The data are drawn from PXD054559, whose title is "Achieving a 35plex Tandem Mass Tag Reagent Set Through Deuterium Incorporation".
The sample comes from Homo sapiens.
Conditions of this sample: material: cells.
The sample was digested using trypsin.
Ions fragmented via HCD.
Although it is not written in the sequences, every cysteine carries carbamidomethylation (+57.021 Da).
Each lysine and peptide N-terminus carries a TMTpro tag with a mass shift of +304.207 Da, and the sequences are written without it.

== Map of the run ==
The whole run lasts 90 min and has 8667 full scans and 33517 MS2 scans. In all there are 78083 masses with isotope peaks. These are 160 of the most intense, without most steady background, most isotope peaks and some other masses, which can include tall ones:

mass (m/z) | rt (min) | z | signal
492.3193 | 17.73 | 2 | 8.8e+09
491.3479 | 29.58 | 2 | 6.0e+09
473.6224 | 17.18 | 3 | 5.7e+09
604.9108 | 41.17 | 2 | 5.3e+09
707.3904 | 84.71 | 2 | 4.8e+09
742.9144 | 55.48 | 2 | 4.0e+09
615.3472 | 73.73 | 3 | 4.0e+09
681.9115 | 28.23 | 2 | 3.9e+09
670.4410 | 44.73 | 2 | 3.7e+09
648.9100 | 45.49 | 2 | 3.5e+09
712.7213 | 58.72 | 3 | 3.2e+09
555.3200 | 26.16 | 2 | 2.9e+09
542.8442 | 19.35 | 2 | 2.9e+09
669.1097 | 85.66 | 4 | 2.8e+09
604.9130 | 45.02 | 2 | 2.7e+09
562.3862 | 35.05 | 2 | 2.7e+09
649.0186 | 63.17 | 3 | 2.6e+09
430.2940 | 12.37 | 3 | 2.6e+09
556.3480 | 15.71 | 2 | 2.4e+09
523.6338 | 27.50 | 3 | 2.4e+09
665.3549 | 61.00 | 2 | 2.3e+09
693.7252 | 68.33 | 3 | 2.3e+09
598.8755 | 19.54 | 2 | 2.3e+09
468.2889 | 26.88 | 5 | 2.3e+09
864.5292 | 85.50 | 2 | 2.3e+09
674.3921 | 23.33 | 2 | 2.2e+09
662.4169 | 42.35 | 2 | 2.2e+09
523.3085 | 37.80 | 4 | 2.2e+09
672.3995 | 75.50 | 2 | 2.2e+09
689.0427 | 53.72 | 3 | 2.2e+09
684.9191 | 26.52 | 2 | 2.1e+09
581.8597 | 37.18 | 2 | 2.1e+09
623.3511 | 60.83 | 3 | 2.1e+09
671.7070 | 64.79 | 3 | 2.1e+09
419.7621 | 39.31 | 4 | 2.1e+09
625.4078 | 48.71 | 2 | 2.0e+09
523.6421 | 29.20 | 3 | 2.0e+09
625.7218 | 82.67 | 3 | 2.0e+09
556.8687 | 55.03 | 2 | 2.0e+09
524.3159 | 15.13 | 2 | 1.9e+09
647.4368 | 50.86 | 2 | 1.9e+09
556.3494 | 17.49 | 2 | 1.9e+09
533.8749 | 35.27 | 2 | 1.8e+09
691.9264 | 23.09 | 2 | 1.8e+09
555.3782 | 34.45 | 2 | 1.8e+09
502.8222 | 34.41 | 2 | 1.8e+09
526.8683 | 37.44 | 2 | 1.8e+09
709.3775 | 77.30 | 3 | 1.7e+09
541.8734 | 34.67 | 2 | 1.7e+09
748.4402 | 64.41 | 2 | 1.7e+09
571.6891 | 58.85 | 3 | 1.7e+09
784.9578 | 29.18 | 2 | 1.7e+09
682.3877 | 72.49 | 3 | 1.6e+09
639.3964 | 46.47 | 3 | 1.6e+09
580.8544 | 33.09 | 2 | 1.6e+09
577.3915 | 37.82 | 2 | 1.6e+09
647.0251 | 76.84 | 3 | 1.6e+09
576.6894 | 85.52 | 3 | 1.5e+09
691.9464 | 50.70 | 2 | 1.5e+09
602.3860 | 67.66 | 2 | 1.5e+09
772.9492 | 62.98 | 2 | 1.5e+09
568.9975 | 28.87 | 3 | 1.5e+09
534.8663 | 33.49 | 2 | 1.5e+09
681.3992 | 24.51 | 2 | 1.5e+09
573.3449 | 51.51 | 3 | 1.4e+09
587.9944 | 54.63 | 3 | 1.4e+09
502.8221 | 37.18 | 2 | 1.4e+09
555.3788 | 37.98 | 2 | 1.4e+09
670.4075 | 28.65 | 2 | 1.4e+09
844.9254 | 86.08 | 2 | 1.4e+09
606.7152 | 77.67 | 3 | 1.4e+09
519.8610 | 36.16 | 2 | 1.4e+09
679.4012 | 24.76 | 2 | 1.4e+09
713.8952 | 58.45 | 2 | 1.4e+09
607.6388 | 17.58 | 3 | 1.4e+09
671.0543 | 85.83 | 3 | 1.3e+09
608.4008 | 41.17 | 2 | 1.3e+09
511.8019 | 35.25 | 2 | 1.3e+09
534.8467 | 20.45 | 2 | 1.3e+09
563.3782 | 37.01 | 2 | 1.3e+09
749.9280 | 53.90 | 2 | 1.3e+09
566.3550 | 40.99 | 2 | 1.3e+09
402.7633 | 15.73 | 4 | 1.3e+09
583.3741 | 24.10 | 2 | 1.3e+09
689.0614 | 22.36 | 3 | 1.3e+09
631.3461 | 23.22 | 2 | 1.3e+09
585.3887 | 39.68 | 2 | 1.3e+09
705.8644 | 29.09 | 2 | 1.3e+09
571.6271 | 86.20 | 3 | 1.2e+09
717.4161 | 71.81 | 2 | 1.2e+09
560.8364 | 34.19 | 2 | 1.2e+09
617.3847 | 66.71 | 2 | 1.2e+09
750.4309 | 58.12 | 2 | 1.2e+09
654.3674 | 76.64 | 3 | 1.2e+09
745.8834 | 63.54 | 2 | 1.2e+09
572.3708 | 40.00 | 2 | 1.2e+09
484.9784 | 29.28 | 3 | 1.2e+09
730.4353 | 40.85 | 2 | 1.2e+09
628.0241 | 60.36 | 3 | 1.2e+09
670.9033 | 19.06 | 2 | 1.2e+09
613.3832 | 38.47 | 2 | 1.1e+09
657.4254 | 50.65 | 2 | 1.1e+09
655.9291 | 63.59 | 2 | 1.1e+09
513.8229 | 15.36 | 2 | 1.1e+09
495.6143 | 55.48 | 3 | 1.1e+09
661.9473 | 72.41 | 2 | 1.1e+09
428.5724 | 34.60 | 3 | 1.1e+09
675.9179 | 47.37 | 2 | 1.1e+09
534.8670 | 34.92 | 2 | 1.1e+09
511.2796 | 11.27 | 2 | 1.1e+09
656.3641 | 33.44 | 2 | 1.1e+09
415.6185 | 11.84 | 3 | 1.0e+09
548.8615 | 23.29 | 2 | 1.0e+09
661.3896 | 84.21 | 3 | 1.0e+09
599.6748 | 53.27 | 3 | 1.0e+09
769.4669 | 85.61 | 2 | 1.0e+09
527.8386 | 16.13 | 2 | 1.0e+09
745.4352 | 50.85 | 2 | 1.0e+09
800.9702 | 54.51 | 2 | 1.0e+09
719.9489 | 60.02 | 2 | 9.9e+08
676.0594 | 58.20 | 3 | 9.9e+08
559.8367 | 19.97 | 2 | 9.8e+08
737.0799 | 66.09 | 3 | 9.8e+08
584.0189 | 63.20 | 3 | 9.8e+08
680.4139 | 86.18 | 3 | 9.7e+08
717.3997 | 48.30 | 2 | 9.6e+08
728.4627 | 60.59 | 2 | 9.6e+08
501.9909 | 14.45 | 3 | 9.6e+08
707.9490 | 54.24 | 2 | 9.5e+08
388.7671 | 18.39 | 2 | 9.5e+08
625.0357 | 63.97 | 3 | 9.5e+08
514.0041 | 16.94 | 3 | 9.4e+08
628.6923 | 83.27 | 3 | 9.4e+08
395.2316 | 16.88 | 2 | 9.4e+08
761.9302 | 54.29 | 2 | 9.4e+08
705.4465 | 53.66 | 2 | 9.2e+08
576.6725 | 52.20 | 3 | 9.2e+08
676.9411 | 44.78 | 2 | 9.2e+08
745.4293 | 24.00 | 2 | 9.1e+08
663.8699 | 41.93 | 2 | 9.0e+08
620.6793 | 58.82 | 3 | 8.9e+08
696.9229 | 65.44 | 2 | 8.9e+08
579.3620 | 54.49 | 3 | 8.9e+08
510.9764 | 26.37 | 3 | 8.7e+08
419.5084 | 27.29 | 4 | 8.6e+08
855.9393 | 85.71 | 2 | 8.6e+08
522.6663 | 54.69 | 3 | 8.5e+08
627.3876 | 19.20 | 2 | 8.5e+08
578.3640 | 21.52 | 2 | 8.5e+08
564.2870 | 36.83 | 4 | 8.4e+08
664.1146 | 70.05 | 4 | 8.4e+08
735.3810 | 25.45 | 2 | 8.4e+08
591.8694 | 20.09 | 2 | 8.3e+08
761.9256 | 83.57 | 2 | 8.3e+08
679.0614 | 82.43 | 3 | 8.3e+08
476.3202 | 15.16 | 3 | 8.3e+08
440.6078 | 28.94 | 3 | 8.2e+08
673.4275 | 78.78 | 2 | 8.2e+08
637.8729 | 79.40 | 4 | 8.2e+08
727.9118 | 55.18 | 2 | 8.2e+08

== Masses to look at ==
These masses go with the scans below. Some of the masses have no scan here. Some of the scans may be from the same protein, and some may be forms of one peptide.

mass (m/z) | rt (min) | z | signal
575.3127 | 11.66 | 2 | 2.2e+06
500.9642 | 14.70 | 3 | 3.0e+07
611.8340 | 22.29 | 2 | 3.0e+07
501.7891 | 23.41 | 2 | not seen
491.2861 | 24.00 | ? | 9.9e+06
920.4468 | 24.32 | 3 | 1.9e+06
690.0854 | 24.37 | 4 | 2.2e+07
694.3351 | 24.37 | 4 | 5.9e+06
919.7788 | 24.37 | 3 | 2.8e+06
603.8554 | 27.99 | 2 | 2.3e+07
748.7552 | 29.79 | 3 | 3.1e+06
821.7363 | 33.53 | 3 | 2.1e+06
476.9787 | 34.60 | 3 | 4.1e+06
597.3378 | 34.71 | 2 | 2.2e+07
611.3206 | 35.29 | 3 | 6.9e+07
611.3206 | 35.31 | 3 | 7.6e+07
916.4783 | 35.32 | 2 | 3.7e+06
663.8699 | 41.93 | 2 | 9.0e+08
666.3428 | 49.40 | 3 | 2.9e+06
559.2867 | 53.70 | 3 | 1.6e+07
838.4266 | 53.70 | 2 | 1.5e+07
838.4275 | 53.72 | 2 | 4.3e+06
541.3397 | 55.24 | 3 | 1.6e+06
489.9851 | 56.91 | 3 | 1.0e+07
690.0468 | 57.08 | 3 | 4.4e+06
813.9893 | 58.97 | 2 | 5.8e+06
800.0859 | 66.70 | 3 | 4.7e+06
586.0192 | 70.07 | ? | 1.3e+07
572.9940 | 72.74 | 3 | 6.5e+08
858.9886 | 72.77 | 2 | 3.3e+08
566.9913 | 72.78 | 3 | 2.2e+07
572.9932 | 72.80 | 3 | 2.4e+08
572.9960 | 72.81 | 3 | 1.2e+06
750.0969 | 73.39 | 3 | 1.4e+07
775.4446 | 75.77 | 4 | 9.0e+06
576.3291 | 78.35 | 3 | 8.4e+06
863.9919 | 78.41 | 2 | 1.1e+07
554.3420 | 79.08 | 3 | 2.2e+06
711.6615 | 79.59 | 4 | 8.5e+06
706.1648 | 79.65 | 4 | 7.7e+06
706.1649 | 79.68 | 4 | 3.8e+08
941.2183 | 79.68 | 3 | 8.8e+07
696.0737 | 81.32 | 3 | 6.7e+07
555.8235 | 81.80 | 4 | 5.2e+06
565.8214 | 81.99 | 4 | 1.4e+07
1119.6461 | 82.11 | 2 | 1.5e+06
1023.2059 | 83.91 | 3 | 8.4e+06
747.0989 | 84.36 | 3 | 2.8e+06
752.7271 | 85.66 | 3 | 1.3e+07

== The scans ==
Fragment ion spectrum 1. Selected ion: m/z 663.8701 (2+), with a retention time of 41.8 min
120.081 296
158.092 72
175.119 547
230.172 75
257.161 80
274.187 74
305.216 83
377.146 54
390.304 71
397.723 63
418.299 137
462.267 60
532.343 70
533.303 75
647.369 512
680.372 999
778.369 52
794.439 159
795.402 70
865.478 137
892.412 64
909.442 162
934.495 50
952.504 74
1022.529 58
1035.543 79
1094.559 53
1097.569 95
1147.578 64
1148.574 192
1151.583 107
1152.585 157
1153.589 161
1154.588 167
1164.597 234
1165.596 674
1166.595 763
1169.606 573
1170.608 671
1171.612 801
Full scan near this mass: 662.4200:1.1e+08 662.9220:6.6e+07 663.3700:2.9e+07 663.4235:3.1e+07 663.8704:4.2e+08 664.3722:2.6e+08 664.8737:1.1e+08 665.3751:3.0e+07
Fragment assignments:
175.119	y1 +R
274.187	y2 +V
462.267	y4 +ST
533.303	y5 +A
680.372	y6 +F
795.402	y7 +D
909.442	y8 +N
418.299	b1 +L
532.343	b2 +N
647.369	b3 +D
794.439	b4 +F
865.478	b5 +A
952.504	b6 +S
158.092	y1-NH3
257.161	y2-NH3
778.369	y7-NH3
892.412	y8-NH3
934.495	b6-H2O
1035.543	b7-H2O
390.304	a1
377.146	internal NDF
120.081	immonium F
305.216	tag ion
Proposed peptides:
* LNDFASTVR (99%)
Protein: Cytochrome c oxidase subunit 5A, mitochondrial (COX5A, P20674)

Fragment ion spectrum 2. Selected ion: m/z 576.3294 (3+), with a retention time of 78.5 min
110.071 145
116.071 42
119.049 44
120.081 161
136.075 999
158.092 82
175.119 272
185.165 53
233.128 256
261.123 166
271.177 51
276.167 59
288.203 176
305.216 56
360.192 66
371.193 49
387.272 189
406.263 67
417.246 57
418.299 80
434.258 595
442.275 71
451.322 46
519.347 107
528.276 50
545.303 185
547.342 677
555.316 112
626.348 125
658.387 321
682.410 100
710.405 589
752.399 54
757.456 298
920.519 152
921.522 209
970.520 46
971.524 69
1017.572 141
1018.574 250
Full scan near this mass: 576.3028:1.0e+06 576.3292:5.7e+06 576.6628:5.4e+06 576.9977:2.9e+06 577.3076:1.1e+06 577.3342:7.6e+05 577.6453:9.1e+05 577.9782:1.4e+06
Fragment assignments:
175.119	y1 +R
288.203	y2 +L
417.246	y3 +E
545.303	y4 +Q
658.387	y5 +I
757.456	y6 +V
920.519	y7 +Y
1017.572	y8 +P
434.258	b1 +E
547.342	b2 +I
710.405	b3 +Y
970.520	b5 +PY
158.092	y1-NH3
271.177	y2-NH3
528.276	y4-NH3
406.263	a1
519.347	a2
682.410	a3
233.128	internal YP-CO
261.123	internal YP
360.192	internal PYV
371.193	internal IQE
136.075	immonium Y
305.216	tag ion
Proposed peptides:
* EIYPYVIQELR (99%)
Protein: Cytochrome c oxidase subunit 5A, mitochondrial (COX5A, P20674)

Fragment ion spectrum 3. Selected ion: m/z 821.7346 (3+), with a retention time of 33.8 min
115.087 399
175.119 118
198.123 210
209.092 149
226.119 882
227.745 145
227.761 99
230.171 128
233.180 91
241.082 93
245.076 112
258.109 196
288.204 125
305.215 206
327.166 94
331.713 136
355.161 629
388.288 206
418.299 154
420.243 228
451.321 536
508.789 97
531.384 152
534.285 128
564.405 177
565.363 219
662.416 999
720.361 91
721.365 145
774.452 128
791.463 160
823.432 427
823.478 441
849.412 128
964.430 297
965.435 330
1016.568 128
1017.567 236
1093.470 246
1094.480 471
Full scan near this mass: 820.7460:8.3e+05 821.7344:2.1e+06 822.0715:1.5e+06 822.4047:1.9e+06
Fragment assignments:
451.321	y1 +K
565.363	y2 +N
662.416	y3 +P
331.713	y3^2
791.463	y4 +E
1016.568	y6 +PQ
508.789	y6^2
420.243	b1 +D
534.285	b2 +N
720.361	b3 +W
849.412	b4 +E
964.430	b5 +D
1093.470	b6 +E
355.161	internal EPQ
305.215	tag ion
965.435	b5 iso1
Proposed peptides:
* DNWEDEPQEPQEPNK (99%)
Protein: WD repeat-containing protein 74 (WDR74, Q6RFH5)

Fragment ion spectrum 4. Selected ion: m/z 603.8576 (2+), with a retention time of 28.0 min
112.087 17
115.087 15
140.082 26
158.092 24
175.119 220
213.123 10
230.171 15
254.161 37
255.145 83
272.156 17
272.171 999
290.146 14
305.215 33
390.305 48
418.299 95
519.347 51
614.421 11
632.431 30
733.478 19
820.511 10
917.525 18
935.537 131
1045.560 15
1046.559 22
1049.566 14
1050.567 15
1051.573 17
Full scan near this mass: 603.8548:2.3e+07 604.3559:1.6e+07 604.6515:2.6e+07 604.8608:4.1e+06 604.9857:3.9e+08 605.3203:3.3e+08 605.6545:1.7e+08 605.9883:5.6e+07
Fragment assignments:
175.119	y1 +R
272.171	y2 +P
418.299	b1 +I
519.347	b2 +T
632.431	b3 +L
733.478	b4 +T
820.511	b5 +S
935.537	b6 +D
158.092	y1-NH3
254.161	y2-H2O
255.145	y2-NH3
614.421	b3-H2O
917.525	b6-H2O
390.305	a1
112.087	immonium R-NH3
305.215	tag ion
Proposed peptides:
* ITLTSDPR (99%)
Protein: Ubiquitin-fold modifier 1 (UFM1, P61960)

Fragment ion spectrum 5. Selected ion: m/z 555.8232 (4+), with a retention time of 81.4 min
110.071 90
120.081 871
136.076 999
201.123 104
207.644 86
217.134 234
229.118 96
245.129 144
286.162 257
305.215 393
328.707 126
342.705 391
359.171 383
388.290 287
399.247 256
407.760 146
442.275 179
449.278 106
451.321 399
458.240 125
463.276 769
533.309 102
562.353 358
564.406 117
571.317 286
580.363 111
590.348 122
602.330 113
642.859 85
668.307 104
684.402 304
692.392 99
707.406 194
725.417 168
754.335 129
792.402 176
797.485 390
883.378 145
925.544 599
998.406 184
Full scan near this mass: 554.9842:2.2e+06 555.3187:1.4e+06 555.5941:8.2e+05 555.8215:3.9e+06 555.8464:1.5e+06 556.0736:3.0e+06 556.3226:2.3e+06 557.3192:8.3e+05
Fragment assignments:
451.321	y1 +K
562.353	y2 +E[-18.0106]
725.417	y3 +Y
442.275	b1 +H
571.317	b2 +E
286.162	b2^2
684.402	b3 +L
342.705	b3^2
797.485	b4 +L
399.247	b4^2
925.544	b5 +Q
463.276	b5^2
707.406	y3-H2O
217.134	internal PF-CO
245.129	internal PF
359.171	internal PFN
458.240	internal PFNV
110.071	immonium H
120.081	immonium F
136.076	immonium Y
305.215	tag ion
Proposed peptides:
* HELLQPFNVLYE[-18.0106]K (90%)
Protein: Proliferation-associated protein 2G4 (PA2G4, Q9UQ80)

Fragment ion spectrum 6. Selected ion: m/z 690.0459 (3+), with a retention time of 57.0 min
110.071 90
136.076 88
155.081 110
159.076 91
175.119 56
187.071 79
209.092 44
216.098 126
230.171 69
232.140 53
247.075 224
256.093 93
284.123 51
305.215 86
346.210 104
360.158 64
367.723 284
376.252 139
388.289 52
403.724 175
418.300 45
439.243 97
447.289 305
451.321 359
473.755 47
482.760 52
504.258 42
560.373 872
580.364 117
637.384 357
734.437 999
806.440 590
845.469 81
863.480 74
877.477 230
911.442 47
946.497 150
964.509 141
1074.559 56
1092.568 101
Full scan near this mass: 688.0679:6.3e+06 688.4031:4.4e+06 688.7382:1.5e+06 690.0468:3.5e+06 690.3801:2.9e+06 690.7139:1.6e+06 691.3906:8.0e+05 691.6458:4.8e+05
Fragment assignments:
451.321	y1 +K
580.364	y2 +E
637.384	y3 +G
734.437	y4 +P
367.723	y4^2
863.480	y5 +E
376.252	b1 +A
447.289	b2 +A
560.373	b3 +L
806.440	b5 +MD
877.477	b6 +A
964.509	b7 +S
1092.568	b8 +Q
845.469	y5-H2O
946.497	b7-H2O
1074.559	b8-H2O
155.081	internal PG
159.076	internal AS
187.071	internal DA
216.098	internal SQ
247.075	internal MD
284.123	internal EPG
360.158	internal LMD
305.215	tag ion
Proposed peptides:
* AALMDASQLEPGEK (99%)
Protein: BLOC-2 complex member HPS3 (HPS3, Q969F9)

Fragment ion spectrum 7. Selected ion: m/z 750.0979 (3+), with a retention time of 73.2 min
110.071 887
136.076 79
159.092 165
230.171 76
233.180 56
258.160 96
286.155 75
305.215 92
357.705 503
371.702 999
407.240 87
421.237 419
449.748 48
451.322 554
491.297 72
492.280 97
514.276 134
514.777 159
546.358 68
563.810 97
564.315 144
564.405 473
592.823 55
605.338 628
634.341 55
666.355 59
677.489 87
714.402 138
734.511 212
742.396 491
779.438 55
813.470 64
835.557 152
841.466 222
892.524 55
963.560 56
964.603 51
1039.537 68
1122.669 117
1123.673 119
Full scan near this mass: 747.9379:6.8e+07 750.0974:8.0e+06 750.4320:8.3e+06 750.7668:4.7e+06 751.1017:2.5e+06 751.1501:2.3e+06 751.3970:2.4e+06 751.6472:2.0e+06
Fragment assignments:
451.322	y1 +K
564.405	y2 +L
677.489	y3 +I
734.511	y4 +G
835.557	y5 +T
964.603	y6 +E
1122.669	y8 +GT
491.297	b1 +W
605.338	b2 +N
742.396	b3 +H
371.702	b3^2
841.466	b4 +V
421.237	b4^2
514.276	b5^2 +W
563.810	b6^2 +V
813.470	y12-H2O^2
714.402	a3
258.160	internal VW-CO
286.155	internal VW
110.071	immonium H
159.092	immonium W
305.215	tag ion
514.777	b5^2 iso1
1123.673	y8 iso1
Proposed peptides:
* WNHVWVGTETGILK (99%)
Protein: WD repeat-containing protein 74 (WDR74, Q6RFH5)

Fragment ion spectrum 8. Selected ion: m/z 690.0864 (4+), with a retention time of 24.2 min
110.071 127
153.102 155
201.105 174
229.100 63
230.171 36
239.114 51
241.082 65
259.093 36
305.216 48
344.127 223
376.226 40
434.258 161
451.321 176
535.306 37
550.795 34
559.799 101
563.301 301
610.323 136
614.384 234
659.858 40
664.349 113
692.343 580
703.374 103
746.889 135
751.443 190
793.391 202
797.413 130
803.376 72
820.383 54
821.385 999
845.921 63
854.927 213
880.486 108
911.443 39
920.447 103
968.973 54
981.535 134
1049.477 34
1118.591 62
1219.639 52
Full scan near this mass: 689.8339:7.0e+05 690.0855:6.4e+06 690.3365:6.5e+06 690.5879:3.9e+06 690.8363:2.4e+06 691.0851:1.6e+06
Fragment assignments:
451.321	y1 +K
614.384	y2 +Y
751.443	y3 +H
376.226	y3^2
880.486	y4 +E
981.535	y5 +T
1118.591	y6 +H
559.799	y6^2
1219.639	y7 +T
610.323	y7^2
659.858	y8^2 +V
703.374	y9^2 +S
746.889	y10^2 +S
797.413	y11^2 +T
854.927	y12^2 +D
920.447	y13^2 +M
968.973	y14^2 +P
434.258	b1 +E
563.301	b2 +E
692.343	b3 +E
821.385	b4 +E
1049.477	b6 +PM
550.795	y6-H2O^2
845.921	y12-H2O^2
911.443	y13-H2O^2
803.376	b4-H2O
535.306	a2
664.349	a3
793.391	a4
201.105	internal PM-CO
229.100	internal PM
239.114	internal TH
241.082	internal EE-H2O
259.093	internal EE
344.127	internal PMD
110.071	immonium H
305.216	tag ion
Proposed peptides:
* EEEEPMDTSSVTHTEHYK (99%)
Protein: Heterogeneous nuclear ribonucleoprotein R (HNRNPR, O43390)

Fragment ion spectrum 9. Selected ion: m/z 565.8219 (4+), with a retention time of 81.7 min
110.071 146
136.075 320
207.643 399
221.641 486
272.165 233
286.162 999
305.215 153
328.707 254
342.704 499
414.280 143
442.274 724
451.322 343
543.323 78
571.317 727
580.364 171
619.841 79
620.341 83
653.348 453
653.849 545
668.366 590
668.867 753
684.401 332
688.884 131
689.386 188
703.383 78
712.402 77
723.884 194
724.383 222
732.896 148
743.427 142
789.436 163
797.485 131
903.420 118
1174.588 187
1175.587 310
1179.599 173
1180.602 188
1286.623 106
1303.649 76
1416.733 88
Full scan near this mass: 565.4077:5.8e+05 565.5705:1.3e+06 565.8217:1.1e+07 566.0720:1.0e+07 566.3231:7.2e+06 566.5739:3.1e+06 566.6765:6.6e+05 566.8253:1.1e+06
Fragment assignments: -
Proposed peptides: no confident match

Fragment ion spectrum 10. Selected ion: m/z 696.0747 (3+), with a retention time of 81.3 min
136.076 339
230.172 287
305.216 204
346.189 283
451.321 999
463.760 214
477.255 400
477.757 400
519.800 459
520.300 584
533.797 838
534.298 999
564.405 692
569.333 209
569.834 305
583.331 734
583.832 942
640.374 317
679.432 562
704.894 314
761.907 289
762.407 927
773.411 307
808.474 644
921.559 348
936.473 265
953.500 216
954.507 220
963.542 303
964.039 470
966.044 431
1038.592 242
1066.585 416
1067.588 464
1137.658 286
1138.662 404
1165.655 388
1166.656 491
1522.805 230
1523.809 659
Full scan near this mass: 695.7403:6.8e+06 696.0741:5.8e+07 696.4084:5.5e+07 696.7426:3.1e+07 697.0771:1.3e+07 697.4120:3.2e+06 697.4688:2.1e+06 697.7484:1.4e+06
Fragment assignments:
451.321	y1 +K
564.405	y2 +L
679.432	y3 +D
808.474	y4 +E
921.559	y5 +I
346.189	b3^2 +DRD
953.500	b5 +VY
477.255	b5^2
1066.585	b6 +L
533.797	b6^2
1165.655	b7 +V
583.331	b7^2
1522.805	b10 +IED
761.907	b10^2
640.374	y8-NH3^2
773.411	b4-NH3
936.473	b5-NH3
1038.592	a6
1137.658	a7
136.076	immonium Y
305.216	tag ion
477.757	b5^2 iso1
534.298	b6^2 iso1
583.832	b7^2 iso1
954.507	b5 iso1
1067.588	b6 iso1
1138.662	a7 iso1
1166.656	b7 iso1
Proposed peptides:
* DRDVYLVIEDLK (99%)
Protein: HAUS augmin-like complex subunit 1 (HAUS1, Q96CS2)

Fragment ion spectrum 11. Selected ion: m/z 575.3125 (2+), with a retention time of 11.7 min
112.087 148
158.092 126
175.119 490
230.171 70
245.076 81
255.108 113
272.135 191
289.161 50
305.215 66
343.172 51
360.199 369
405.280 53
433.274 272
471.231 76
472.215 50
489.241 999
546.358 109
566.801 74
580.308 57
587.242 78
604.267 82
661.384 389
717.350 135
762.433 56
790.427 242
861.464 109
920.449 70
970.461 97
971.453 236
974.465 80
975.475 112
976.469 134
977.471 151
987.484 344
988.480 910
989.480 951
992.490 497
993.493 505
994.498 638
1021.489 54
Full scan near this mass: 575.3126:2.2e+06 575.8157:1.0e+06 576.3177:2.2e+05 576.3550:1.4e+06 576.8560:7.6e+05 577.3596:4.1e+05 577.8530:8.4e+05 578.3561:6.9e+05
Fragment assignments:
175.119	y1 +R
289.161	y2 +N
360.199	y3 +A
489.241	y4 +E
604.267	y5 +D
717.350	y6 +L
433.274	b1 +Q
546.358	b2 +L
661.384	b3 +D
790.427	b4 +E
861.464	b5 +A
158.092	y1-NH3
272.135	y2-NH3
343.172	y3-NH3
471.231	y4-H2O
472.215	y4-NH3
587.242	y5-NH3
405.280	a1
762.433	a4
566.801	precursor-NH3^2
245.076	internal DE
112.087	immonium R-NH3
305.215	tag ion
Proposed peptides:
* QLDEANR (99%)
Protein: GA-binding protein subunit beta-1 (GABPB1, Q06547)

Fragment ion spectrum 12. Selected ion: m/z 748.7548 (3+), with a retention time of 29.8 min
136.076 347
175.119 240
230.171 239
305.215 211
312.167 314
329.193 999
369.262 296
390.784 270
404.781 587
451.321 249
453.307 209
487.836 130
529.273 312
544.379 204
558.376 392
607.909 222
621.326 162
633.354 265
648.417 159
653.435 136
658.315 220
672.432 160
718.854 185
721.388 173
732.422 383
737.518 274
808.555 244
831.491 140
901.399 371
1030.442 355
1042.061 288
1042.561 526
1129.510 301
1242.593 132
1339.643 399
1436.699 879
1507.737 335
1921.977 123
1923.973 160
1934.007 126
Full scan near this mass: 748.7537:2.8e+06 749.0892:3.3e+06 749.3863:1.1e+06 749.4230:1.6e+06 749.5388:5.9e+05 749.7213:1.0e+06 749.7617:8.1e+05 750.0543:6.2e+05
Fragment assignments:
175.119	y1 +R
329.193	y3 +PG
529.273	y5 +AE
658.315	y6 +E
901.399	y8 +NE
1030.442	y9 +E
1129.510	y10 +V
1242.593	y11 +L
1339.643	y12 +P
1436.699	y13 +P
718.854	y13^2
1507.737	y14 +A
737.518	b1 +K
369.262	b1^2
808.555	b2 +A
404.781	b2^2
453.307	b3^2 +P
558.376	b5^2 +PL
607.909	b6^2 +V
672.432	b7^2 +E
312.167	y3-NH3
305.215	tag ion
Proposed peptides:
* KAPPLVENEEAEPGR (99%)
Protein: PDZ domain-containing protein GIPC1 (GIPC1, O14908)

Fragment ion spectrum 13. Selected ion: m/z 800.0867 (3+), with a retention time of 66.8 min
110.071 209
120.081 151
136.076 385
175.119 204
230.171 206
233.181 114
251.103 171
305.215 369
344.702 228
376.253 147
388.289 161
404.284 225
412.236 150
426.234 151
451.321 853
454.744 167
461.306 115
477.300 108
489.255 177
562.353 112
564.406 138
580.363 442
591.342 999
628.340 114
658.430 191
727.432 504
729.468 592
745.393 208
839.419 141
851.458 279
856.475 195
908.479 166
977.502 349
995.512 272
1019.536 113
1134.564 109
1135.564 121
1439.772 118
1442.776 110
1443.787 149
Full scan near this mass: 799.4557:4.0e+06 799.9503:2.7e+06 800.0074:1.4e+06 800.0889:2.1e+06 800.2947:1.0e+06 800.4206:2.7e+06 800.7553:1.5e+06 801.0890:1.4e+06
Fragment assignments:
451.321	y1 +K
580.363	y2 +E
727.432	y3 +F
856.475	y4 +E
1019.536	y5 +Y
1134.564	y6 +D
376.253	b1 +A
477.300	b2 +T
591.342	b4 +GG
851.458	b6 +PY
908.479	b7 +G
995.512	b8 +S
562.353	y2-H2O
977.502	b8-H2O
120.081	immonium F
136.076	immonium Y
305.215	tag ion
1135.564	y6 iso1
Proposed peptides:
* ATGGPYGSLGVDYEFEK (99%)
Protein: Heat shock 70 kDa protein 12A (HSPA12A, O43301)

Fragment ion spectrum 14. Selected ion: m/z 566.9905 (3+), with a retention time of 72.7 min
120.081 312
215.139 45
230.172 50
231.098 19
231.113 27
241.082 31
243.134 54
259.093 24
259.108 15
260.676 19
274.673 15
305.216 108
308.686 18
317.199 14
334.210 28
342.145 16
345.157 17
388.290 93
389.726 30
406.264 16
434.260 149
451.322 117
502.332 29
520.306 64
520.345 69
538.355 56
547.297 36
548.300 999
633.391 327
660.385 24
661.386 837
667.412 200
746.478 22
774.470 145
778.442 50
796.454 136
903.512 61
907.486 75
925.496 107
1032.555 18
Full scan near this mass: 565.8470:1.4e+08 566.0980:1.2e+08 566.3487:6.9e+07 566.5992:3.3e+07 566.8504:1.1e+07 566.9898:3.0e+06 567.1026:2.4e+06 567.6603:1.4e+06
Fragment assignments:
451.322	y1 +K
520.345	y2 +S[-18.0106]
260.676	y2^2
667.412	y3 +F
334.210	y3^2
796.454	y4 +E
925.496	y5 +E
434.260	b1 +E
548.300	b2 +N
661.386	b3 +I
774.470	b4 +L
903.512	b5 +E
1032.555	b6 +E
502.332	y2-H2O
778.442	y4-H2O
389.726	y4-H2O^2
907.486	y5-H2O
406.264	a1
520.306	a2
633.391	a3
746.478	a4
215.139	internal LE-CO
231.098	internal EE-CO
241.082	internal EE-H2O
243.134	internal LE
259.093	internal EE
120.081	immonium F
305.216	tag ion
Proposed peptides:
* ENILEEFS[-18.0106]K (90%)
Protein: Heterogeneous nuclear ribonucleoprotein R (HNRNPR, O43390)

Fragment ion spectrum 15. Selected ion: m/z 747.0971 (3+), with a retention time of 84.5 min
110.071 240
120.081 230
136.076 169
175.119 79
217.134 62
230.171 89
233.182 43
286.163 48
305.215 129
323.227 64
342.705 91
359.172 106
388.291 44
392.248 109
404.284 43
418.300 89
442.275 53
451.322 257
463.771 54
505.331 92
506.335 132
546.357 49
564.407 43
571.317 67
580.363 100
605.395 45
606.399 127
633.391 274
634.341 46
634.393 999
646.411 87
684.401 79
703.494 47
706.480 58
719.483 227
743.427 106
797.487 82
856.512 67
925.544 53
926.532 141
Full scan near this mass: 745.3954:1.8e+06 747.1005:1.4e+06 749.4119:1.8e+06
Fragment assignments:
451.322	y1 +K
580.363	y2 +E
743.427	y3 +Y
856.512	y4 +L
442.275	b1 +H
571.317	b2 +E
286.163	b2^2
684.401	b3 +L
342.705	b3^2
797.487	b4 +L
925.544	b5 +Q
359.172	internal PFN
110.071	immonium H
120.081	immonium F
136.076	immonium Y
305.215	tag ion
Proposed peptides:
* HELLQPFNVLYEK as its M+1 isotope (50%)
* HELLQ[+0.9840]PFNVLYEK (35%)
* HELLQPFN[+0.9840]VLYEK (5%)
Protein: Proliferation-associated protein 2G4 (PA2G4, Q9UQ80)

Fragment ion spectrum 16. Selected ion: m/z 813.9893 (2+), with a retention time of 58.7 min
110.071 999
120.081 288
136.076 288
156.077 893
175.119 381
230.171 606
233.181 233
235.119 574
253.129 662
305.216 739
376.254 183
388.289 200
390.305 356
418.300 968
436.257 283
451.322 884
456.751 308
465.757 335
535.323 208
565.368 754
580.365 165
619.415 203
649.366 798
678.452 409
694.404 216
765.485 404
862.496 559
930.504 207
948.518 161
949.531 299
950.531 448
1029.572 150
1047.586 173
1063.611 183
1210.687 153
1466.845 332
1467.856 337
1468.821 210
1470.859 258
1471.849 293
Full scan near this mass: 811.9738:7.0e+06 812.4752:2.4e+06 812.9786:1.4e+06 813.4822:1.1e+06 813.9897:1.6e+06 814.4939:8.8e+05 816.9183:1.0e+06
Fragment assignments:
451.322	y1 +K
580.365	y2 +E
694.404	y3 +N
862.496	y5 +PA
949.531	y6 +S
418.300	b1 +L
565.368	b2 +F
678.452	b3 +I
765.485	b4 +S
390.305	a1
120.081	immonium F
305.216	tag ion
Proposed peptides:
* LFISPANEK (99%)
Protein: Coiled-coil domain-containing protein 174 (CCDC174, Q6PII3)

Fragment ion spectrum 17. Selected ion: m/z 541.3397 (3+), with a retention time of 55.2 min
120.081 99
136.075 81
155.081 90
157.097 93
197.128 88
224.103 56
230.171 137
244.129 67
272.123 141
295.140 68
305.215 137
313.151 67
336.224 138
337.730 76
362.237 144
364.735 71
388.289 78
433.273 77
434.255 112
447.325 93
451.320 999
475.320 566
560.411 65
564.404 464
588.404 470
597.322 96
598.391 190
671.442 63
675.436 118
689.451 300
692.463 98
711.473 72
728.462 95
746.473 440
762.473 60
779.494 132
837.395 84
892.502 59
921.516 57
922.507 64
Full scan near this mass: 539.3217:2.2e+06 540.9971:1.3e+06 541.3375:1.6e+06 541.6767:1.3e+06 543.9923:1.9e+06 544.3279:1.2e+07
Fragment assignments:
451.320	y1 +K
564.404	y2 +L
692.463	y3 +Q
779.494	y4 +S
362.237	b1 +G
475.320	b2 +L
588.404	b3 +L
689.451	b4 +T
746.473	b5 +G
675.436	y3-NH3
762.473	y4-NH3
671.442	b4-H2O
728.462	b5-H2O
447.325	a2
560.411	a3
155.081	internal GP
295.140	internal PSQ-H2O
313.151	internal PSQ
305.215	tag ion
Proposed peptides:
* GLLTGPSQLK (90%)
Protein: Phosphoglucomutase-like protein 5 (PGM5, Q15124)

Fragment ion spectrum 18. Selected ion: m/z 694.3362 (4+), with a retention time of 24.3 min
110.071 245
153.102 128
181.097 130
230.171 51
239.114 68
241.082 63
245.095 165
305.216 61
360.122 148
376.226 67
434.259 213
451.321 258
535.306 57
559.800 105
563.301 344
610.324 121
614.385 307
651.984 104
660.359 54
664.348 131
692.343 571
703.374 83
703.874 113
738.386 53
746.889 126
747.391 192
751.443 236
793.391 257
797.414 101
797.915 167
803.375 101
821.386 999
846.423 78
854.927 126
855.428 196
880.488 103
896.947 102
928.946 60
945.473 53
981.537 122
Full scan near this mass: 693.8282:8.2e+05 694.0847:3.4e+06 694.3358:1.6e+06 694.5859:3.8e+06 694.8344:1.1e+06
Fragment assignments:
451.321	y1 +K
614.385	y2 +Y
751.443	y3 +H
376.226	y3^2
880.488	y4 +E
981.537	y5 +T
559.800	y6^2 +H
610.324	y7^2 +T
703.374	y9^2 +SV
746.889	y10^2 +S
797.414	y11^2 +T
854.927	y12^2 +D
434.259	b1 +E
563.301	b2 +E
692.343	b3 +E
821.386	b4 +E
846.423	y12-NH3^2
803.375	b4-H2O
535.306	a2
664.348	a3
793.391	a4
239.114	internal TH
245.095	internal PM[+15.9949]
360.122	internal PM[+15.9949]D
110.071	immonium H
305.216	tag ion
703.874	y9^2 iso1
747.391	y10^2 iso1
797.915	y11^2 iso1
855.428	y12^2 iso1
Proposed peptides:
* EEEEPM[+15.9949]DTSSVTHTEHYK as its M+1 isotope (99%)
Protein: Heterogeneous nuclear ribonucleoprotein R (HNRNPR, O43390)

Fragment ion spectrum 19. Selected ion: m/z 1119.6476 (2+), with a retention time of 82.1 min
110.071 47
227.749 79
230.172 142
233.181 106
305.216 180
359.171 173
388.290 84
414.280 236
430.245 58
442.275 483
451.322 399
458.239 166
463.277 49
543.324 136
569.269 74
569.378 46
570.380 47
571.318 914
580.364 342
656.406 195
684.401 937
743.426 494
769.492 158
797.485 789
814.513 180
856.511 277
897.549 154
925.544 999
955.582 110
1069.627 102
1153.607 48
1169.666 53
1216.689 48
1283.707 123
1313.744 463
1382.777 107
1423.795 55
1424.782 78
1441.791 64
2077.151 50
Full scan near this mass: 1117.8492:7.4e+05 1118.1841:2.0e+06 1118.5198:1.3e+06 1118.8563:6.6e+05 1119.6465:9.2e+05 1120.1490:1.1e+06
Relative to scan 5, this peptide measures about 18.02 Da heavier. The peaks in common include scan 5's b1, b2, b3, b4, b5 and y1. Moved by the same mass: scan 5's y2 to 580.364, y3 to 743.426.
Fragment assignments:
451.322	y1 +K
580.364	y2 +E
743.426	y3 +Y
856.511	y4 +L
955.582	y5 +V
1069.627	y6 +N
1216.689	y7 +F
1313.744	y8 +P
1441.791	y9 +Q
442.275	b1 +H
571.318	b2 +E
684.401	b3 +L
797.485	b4 +L
925.544	b5 +Q
1169.666	b7 +PF
1283.707	b8 +N
1382.777	b9 +V
1423.795	y9-H2O
1424.782	y9-NH3
414.280	a1
543.324	a2
656.406	a3
769.492	a4
897.549	a5
359.171	internal PFN
458.239	internal PFNV
110.071	immonium H
305.216	tag ion
Proposed peptides:
* HELLQPFNVLYEK (99%)
Protein: Proliferation-associated protein 2G4 (PA2G4, Q9UQ80)

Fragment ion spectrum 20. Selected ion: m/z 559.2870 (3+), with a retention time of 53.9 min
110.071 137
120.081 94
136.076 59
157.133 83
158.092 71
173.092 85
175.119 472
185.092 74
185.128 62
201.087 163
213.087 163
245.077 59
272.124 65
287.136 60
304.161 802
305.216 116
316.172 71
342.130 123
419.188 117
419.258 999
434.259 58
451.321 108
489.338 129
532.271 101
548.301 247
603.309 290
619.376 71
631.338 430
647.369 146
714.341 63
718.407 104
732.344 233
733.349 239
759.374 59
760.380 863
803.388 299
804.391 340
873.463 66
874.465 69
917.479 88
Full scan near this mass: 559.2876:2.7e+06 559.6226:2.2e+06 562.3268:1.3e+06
Fragment assignments:
175.119	y1 +R
304.161	y2 +E
419.188	y3 +D
532.271	y4 +L
603.309	y5 +A
803.388	y7 +AE
419.258	b1 +N
631.338	b3 +PD
760.380	b4 +E
873.463	b5 +L
158.092	y1-NH3
287.136	y2-NH3
714.341	y6-H2O
157.133	internal LA-CO
173.092	internal AE-CO
185.092	internal PD-CO
185.128	internal LA
201.087	internal AE
213.087	internal PD
245.077	internal DE
272.124	internal AEA
342.130	internal PDE
305.216	tag ion
874.465	b5 iso1
Proposed peptides:
* NPDELAEALDER (99%)
Protein: PDZ domain-containing protein GIPC1 (GIPC1, O14908)

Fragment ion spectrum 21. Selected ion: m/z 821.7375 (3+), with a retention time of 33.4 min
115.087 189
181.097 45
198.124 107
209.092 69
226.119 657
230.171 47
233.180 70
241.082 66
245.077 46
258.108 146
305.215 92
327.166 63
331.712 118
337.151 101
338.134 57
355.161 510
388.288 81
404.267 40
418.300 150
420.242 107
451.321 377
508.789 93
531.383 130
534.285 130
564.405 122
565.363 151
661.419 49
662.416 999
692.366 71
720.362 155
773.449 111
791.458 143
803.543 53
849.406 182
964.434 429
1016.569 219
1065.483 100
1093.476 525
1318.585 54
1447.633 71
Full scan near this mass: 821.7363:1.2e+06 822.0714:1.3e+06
Same precursor as scan 3 and at about the same time. Shared peaks include scan 3's b6, y1, y2, y3, y3^2, y4, y6 and y6^2.
Fragment assignments:
451.321	y1 +K
565.363	y2 +N
662.416	y3 +P
331.712	y3^2
791.458	y4 +E
1016.569	y6 +PQ
508.789	y6^2
420.242	b1 +D
534.285	b2 +N
720.362	b3 +W
849.406	b4 +E
964.434	b5 +D
1093.476	b6 +E
1318.585	b8 +PQ
1447.633	b9 +E
773.449	y4-H2O
692.366	a3
1065.483	a6
198.124	internal PQ-CO
226.119	internal PQ
245.077	internal ED
258.108	internal QE
337.151	internal EPQ-H2O
355.161	internal EPQ
305.215	tag ion
Proposed peptides:
* DNWEDEPQEPQEPNK (99%)
Protein: WD repeat-containing protein 74 (WDR74, Q6RFH5)

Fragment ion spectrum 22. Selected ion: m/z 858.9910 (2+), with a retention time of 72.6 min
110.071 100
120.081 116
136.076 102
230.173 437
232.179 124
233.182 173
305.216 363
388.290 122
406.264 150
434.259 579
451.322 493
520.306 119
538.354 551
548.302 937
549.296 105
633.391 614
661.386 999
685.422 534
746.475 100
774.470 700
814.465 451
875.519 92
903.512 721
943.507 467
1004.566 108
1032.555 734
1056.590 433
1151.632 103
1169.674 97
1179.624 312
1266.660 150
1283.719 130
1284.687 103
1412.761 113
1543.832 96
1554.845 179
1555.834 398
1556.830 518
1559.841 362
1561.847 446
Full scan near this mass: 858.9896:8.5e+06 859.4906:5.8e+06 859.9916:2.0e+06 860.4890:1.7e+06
Against scan 14, the neutral mass is about 18.02 Da heavier. The peaks in common include that scan's b1, b2, b3, b4, b5, b6 and y1. Shifted by that mass: that scan's y2 to 538.354, y3 to 685.422, y4 to 814.465, y5 to 943.507.
Fragment assignments:
451.322	y1 +K
538.354	y2 +S
685.422	y3 +F
814.465	y4 +E
943.507	y5 +E
1056.590	y6 +L
1169.674	y7 +I
1283.719	y8 +N
434.259	b1 +E
548.302	b2 +N
661.386	b3 +I
774.470	b4 +L
903.512	b5 +E
1032.555	b6 +E
1179.624	b7 +F
1266.660	b8 +S
406.264	a1
520.306	a2
633.391	a3
746.475	a4
875.519	a5
1004.566	a6
1151.632	a7
120.081	immonium F
305.216	tag ion
Proposed peptides:
* ENILEEFSK (99%)
Protein: Heterogeneous nuclear ribonucleoprotein R (HNRNPR, O43390)

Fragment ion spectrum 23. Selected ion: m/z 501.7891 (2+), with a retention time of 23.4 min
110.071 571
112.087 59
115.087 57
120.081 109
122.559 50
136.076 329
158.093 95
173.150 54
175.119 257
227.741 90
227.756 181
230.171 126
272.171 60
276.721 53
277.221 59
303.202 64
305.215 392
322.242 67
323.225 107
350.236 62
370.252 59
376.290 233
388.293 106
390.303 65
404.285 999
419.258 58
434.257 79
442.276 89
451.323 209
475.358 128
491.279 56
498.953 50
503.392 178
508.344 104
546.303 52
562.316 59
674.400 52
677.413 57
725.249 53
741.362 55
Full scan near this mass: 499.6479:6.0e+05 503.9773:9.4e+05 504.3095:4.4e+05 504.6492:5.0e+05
Fragment assignments: -
Proposed peptides: unknown

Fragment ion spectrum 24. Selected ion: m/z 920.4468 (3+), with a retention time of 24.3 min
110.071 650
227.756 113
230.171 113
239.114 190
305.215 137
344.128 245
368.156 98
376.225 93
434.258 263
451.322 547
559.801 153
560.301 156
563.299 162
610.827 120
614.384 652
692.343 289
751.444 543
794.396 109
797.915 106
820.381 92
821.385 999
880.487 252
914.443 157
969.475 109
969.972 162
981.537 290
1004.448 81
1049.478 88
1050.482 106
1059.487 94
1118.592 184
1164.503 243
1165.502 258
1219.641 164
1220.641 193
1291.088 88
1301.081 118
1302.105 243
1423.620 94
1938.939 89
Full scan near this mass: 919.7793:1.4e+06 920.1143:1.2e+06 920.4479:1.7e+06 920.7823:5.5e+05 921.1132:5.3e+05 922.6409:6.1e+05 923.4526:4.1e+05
Fragment assignments:
451.322	y1 +K
614.384	y2 +Y
751.444	y3 +H
376.225	y3^2
880.487	y4 +E
981.537	y5 +T
1118.592	y6 +H
559.801	y6^2
1219.641	y7 +T
434.258	b1 +E
563.299	b2 +E
692.343	b3 +E
821.385	b4 +E
1049.478	b6 +PM
1164.503	b7 +D
239.114	internal TH
344.128	internal PMD
368.156	internal HTE
110.071	immonium H
305.215	tag ion
560.301	y6^2 iso1
1050.482	b6 iso1
1165.502	b7 iso1
1220.641	y7 iso1
Proposed peptides:
* EEEEPMDTSSVTHTEHYK as its M+2 isotope (99%)
Protein: Heterogeneous nuclear ribonucleoprotein R (HNRNPR, O43390)

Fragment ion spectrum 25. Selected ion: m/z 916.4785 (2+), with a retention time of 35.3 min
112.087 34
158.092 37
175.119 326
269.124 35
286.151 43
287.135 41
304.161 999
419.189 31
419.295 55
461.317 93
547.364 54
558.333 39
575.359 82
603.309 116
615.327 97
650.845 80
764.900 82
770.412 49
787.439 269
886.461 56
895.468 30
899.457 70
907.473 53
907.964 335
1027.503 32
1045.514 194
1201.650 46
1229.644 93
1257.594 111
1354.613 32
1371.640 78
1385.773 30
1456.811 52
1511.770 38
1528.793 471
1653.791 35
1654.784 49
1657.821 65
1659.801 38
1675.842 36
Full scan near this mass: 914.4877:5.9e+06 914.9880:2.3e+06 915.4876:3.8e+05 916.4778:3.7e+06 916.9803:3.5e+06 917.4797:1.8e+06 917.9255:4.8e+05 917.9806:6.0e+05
Relative to scan 20, this peptide measures about 156.10 Da heavier. Recurring here: scan 20's y1, y2, y3 and y5. Shifted by that mass: scan 20's b1 to 575.359 (b2 here), b3 to 787.439 (b4 here).
Fragment assignments:
175.119	y1 +R
304.161	y2 +E
419.189	y3 +D
603.309	y5 +AL
1045.514	y9
1257.594	y11 +PD
1371.640	y12 +N
461.317	b1 +R
575.359	b2 +N
787.439	b4 +PD
1229.644	b8
615.327	b8^2
650.845	b9^2 +A
1528.793	b11 +LD
764.900	b11^2
158.092	y1-NH3
286.151	y2-H2O
287.135	y2-NH3
1027.503	y9-H2O
1354.613	y12-NH3
558.333	b2-NH3
770.412	b4-NH3
899.457	b5-NH3
1511.770	b11-NH3
547.364	a2
1201.650	a8
907.473	precursor-H2O^2
907.964	precursor-NH3^2
112.087	immonium R-NH3
Proposed peptides:
* RNPDELAEALDER (99%)
Protein: PDZ domain-containing protein GIPC1 (GIPC1, O14908)

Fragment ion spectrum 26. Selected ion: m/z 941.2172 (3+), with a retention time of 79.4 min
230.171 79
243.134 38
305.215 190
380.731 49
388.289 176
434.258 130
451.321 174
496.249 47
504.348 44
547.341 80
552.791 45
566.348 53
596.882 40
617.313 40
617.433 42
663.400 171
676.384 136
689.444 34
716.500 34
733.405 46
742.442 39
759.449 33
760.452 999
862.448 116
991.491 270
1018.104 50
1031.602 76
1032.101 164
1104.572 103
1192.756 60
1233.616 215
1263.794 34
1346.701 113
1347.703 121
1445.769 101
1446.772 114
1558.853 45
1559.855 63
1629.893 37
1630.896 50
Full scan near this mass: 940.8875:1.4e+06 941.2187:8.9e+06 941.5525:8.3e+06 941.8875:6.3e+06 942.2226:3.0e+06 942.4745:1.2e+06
Fragment assignments:
451.321	y1 +K
566.348	y2 +D
663.400	y3 +P
760.452	y4 +P
380.731	y4^2
1192.756	y5 +K
596.882	y5^2
1263.794	y6 +A
434.258	b1 +E
547.341	b2 +I
676.384	b3 +E
733.405	b4 +G
862.448	b5 +E
991.491	b6 +E
1104.572	b7 +I
1233.616	b8 +E
1346.701	b9 +I
1445.769	b10 +V
1558.853	b11 +L
1629.893	b12 +A
1031.602	b13^2 +K
742.442	y4-H2O
243.134	internal IE
504.348	internal AK
617.433	internal LAK
716.500	internal VLAK
305.215	tag ion
1032.101	b13^2 iso1
1347.703	b9 iso1
1446.772	b10 iso1
1559.855	b11 iso1
1630.896	b12 iso1
Proposed peptides:
* EIEGEEIEIVLAKPPDK (99%)
Protein: Heterogeneous nuclear ribonucleoprotein R (HNRNPR, O43390)

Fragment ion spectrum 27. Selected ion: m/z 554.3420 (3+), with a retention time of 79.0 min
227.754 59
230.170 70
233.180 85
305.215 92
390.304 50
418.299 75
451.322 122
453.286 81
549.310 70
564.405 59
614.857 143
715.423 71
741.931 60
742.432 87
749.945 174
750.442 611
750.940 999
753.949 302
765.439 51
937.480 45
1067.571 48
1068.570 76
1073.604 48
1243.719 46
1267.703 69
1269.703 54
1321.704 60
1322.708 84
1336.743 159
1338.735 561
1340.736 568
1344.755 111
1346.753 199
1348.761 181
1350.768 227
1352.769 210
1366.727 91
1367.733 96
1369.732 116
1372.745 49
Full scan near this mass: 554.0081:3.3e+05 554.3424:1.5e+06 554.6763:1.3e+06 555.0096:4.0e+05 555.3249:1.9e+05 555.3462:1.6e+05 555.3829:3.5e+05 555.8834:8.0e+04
Fragment assignments:
451.322	y1 +K
564.405	y2 +L
715.423	y3 +E[+21.9819]
1073.604	y7
1243.719	y9 +GL
418.299	b1 +L
390.304	a1
305.215	tag ion
Proposed peptides:
* LGLSTLGELK and a sodium ion in place of a proton (+21.982 Da), position not fixed by the fragments (40%)
Protein: Tumor protein D54 (TPD52L2, O43399), if the peptide is right

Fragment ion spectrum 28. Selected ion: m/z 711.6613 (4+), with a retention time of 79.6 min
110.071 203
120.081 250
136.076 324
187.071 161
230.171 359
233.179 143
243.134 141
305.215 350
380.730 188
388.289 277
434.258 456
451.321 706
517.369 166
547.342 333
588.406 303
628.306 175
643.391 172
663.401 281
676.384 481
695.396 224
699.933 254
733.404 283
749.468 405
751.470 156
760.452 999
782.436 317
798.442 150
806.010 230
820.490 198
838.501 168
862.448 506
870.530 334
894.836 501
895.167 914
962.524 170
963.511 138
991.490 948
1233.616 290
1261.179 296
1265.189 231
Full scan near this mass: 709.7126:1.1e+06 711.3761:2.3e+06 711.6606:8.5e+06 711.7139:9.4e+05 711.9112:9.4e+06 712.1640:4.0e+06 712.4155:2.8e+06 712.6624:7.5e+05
Fragment assignments: -
Proposed peptides: unknown

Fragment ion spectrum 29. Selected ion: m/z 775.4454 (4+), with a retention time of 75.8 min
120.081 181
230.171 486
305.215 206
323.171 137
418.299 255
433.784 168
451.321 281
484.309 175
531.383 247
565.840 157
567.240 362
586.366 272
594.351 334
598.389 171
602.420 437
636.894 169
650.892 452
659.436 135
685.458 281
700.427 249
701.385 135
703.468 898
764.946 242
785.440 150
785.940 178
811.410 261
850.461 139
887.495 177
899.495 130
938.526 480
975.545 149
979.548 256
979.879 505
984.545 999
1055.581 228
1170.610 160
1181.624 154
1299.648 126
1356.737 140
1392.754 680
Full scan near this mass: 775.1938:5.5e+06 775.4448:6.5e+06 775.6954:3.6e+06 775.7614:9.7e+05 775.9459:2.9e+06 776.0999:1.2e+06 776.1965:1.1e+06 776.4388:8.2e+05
Fragment assignments:
451.321	y1 +K
598.389	y2 +F
938.526	y5 +PNE
785.440	y10^2
899.495	y12^2 +VE
984.545	y14^2 +GL
433.784	b2^2 +KE
484.309	b3^2 +T
565.840	b4^2 +Y
594.351	b5^2 +G
650.892	b6^2 +L
700.427	b7^2 +V
764.946	b8^2 +E
975.545	y14-H2O^2
120.081	immonium F
305.215	tag ion
785.940	y10^2 iso1
Proposed peptides:
* KETYGLVETFNLRPNEFK as its M+1 isotope (99%)
Protein: ATP synthase mitochondrial F1 complex assembly factor 1 (ATPAF1, Q5TC12)

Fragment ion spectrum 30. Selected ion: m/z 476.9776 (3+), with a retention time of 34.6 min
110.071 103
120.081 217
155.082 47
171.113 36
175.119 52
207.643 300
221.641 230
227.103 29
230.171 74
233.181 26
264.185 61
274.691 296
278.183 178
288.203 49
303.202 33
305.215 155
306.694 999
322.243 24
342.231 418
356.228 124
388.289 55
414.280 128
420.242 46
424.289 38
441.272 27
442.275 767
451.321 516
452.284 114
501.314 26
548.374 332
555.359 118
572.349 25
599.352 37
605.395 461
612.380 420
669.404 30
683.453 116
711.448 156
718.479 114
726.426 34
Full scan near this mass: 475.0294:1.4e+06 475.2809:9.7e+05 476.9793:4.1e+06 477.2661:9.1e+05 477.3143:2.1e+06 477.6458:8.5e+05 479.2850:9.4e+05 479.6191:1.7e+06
Fragment assignments:
451.321	y1 +K
548.374	y2 +P
274.691	y2^2
605.395	y3 +G
303.202	y3^2
718.479	y4 +L
442.275	b1 +H
221.641	b1^2
555.359	b2 +L
278.183	b2^2
612.380	b3 +G
306.694	b3^2
711.448	b4 +V
356.228	b4^2
414.280	a1
683.453	a4
155.082	internal GP
171.113	internal LG
110.071	immonium H
305.215	tag ion
Proposed peptides:
* HLGVLGPK (99%)
Protein: SID1 transmembrane family member 2 (SIDT2, Q8NBJ9)

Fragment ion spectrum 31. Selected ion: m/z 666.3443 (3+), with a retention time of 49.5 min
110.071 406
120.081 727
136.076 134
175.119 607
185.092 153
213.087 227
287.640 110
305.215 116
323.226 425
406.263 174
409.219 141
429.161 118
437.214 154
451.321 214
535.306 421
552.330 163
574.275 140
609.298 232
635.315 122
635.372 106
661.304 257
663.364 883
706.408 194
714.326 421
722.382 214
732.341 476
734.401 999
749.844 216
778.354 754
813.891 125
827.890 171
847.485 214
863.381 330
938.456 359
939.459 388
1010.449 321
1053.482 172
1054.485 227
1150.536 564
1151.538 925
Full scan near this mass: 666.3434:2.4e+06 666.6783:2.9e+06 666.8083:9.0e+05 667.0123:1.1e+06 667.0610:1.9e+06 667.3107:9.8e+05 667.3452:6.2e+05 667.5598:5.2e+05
Fragment assignments:
175.119	y1 +R
409.219	y3 +YA
609.298	y5 +AE
722.382	y6 +L
938.456	y8 +SE
1053.482	y9 +D
1150.536	y10 +P
406.263	b1 +T
535.306	b2 +E
663.364	b3 +Q
734.401	b4 +A
847.485	b5 +L
635.372	a3
706.408	a4
429.161	internal PDSE
136.076	immonium Y
305.215	tag ion
939.459	y8 iso1
1054.485	y9 iso1
Proposed peptides:
* TEQALPDSELAEYAR (99%)
Protein: Pleckstrin homology domain-containing family H member 3 (PLEKHH3, Q7Z736)

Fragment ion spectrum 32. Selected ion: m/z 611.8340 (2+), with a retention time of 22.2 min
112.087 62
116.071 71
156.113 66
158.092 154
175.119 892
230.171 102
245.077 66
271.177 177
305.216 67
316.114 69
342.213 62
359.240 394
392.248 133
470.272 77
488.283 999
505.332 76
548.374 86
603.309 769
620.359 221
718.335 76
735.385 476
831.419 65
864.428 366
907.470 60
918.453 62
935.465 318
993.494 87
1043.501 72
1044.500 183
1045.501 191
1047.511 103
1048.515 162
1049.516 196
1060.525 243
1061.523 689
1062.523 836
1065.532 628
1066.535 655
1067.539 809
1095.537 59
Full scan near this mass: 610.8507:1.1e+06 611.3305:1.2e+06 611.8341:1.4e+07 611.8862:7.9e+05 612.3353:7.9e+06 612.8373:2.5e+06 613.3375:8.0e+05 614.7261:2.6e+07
Fragment assignments:
175.119	y1 +R
359.240	y3 +AL
488.283	y4 +E
603.309	y5 +D
718.335	y6 +D
831.419	y7 +I
392.248	b1 +S
505.332	b2 +I
620.359	b3 +D
735.385	b4 +D
864.428	b5 +E
935.465	b6 +A
158.092	y1-NH3
271.177	y2-NH3
342.213	y3-NH3
470.272	y4-H2O
907.470	a6
245.077	internal DE
316.114	internal DEA
112.087	immonium R-NH3
305.216	tag ion
Proposed peptides:
* SIDDEALR (99%)
Protein: Myotubularin-related protein 9 (MTMR9, Q96QG7)

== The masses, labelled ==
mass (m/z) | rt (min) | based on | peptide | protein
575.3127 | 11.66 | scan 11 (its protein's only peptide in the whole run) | QLDEANR | GABPB1 (rests on one peptide)
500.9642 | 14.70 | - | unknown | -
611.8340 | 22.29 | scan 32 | SIDDEALR | MTMR9
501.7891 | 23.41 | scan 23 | unknown | -
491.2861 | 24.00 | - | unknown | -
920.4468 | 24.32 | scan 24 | EEEEPMDTSSVTHTEHYK as its M+2 isotope | HNRNPR
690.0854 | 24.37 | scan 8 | EEEEPMDTSSVTHTEHYK | HNRNPR
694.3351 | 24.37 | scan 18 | EEEEPM[+15.9949]DTSSVTHTEHYK as its M+1 isotope | HNRNPR
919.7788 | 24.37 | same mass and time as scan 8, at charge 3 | EEEEPMDTSSVTHTEHYK | HNRNPR
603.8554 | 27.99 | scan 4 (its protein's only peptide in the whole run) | ITLTSDPR | UFM1 (rests on one peptide)
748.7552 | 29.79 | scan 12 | KAPPLVENEEAEPGR | GIPC1
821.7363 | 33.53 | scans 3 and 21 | DNWEDEPQEPQEPNK | WDR74
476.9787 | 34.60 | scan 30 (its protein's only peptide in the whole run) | HLGVLGPK | SIDT2 (rests on one peptide)
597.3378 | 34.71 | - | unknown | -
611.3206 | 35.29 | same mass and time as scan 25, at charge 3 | RNPDELAEALDER | GIPC1
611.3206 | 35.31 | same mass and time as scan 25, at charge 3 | RNPDELAEALDER | GIPC1
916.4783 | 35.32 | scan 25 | RNPDELAEALDER | GIPC1
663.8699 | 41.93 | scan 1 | LNDFASTVR | COX5A
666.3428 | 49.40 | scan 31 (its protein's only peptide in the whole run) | TEQALPDSELAEYAR | PLEKHH3 (rests on one peptide)
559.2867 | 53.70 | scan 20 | NPDELAEALDER | GIPC1
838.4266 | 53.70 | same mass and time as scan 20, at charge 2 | NPDELAEALDER | GIPC1
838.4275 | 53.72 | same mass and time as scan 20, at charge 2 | NPDELAEALDER | GIPC1
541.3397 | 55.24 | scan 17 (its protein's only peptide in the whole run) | GLLTGPSQLK | PGM5 (rests on one peptide)
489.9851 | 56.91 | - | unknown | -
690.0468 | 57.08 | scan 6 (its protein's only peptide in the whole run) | AALMDASQLEPGEK | HPS3 (rests on one peptide)
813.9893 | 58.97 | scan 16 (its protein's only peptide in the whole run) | LFISPANEK | CCDC174 (rests on one peptide)
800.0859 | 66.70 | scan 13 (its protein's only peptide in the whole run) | ATGGPYGSLGVDYEFEK | HSPA12A (rests on one peptide)
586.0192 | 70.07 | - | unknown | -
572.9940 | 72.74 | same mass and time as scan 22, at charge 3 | ENILEEFSK | HNRNPR
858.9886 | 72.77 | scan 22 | ENILEEFSK | HNRNPR
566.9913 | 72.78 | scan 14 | ENILEEFS[-18.0106]K | HNRNPR
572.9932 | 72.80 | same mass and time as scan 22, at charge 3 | ENILEEFSK | HNRNPR
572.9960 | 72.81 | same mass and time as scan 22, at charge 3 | ENILEEFSK | HNRNPR
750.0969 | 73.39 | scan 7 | WNHVWVGTETGILK | WDR74
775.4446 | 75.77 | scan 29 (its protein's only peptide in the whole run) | KETYGLVETFNLRPNEFK as its M+1 isotope | ATPAF1 (rests on one peptide)
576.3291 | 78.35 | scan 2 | EIYPYVIQELR | COX5A
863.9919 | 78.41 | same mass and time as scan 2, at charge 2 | EIYPYVIQELR | COX5A
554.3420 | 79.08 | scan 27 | LGLSTLGELK with a sodium ion in place of a proton (+21.982 Da); the site is not settled (only a guess) | TPD52L2, if the peptide is right
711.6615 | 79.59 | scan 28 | unknown | -
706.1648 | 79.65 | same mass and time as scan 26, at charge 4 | EIEGEEIEIVLAKPPDK | HNRNPR
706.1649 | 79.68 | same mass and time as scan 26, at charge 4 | EIEGEEIEIVLAKPPDK | HNRNPR
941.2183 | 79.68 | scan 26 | EIEGEEIEIVLAKPPDK | HNRNPR
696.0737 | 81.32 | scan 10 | DRDVYLVIEDLK | HAUS1
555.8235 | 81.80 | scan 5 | HELLQPFNVLYE[-18.0106]K | PA2G4
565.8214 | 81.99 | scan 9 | unknown | -
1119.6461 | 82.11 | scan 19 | HELLQPFNVLYEK | PA2G4
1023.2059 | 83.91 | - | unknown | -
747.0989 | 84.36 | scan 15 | HELLQPFNVLYEK as its M+1 isotope (modification uncertain) | PA2G4
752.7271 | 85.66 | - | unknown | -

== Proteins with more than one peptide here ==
- Scans 1 and 2: 2 peptides of Cytochrome c oxidase subunit 5A, mitochondrial (COX5A, P20674). These scans cover residues 99-107 and 121-131 of its 150 residues.
- Scans 3, 7 and 21: 2 peptides of WD repeat-containing protein 74 (WDR74, Q6RFH5). These scans cover residues 8-21 and 323-337 of its 385 residues.
- Scans 8, 14, 18, 22, 24 and 26: 3 peptides of Heterogeneous nuclear ribonucleoprotein R (HNRNPR, O43390). These scans cover residues 14-31, 260-268 and 398-414 of its 633 residues.
- Scans 12, 20 and 25: 3 peptides of PDZ domain-containing protein GIPC1 (GIPC1, O14908). These scans cover residues 10-24 and 295-307 of its 333 residues.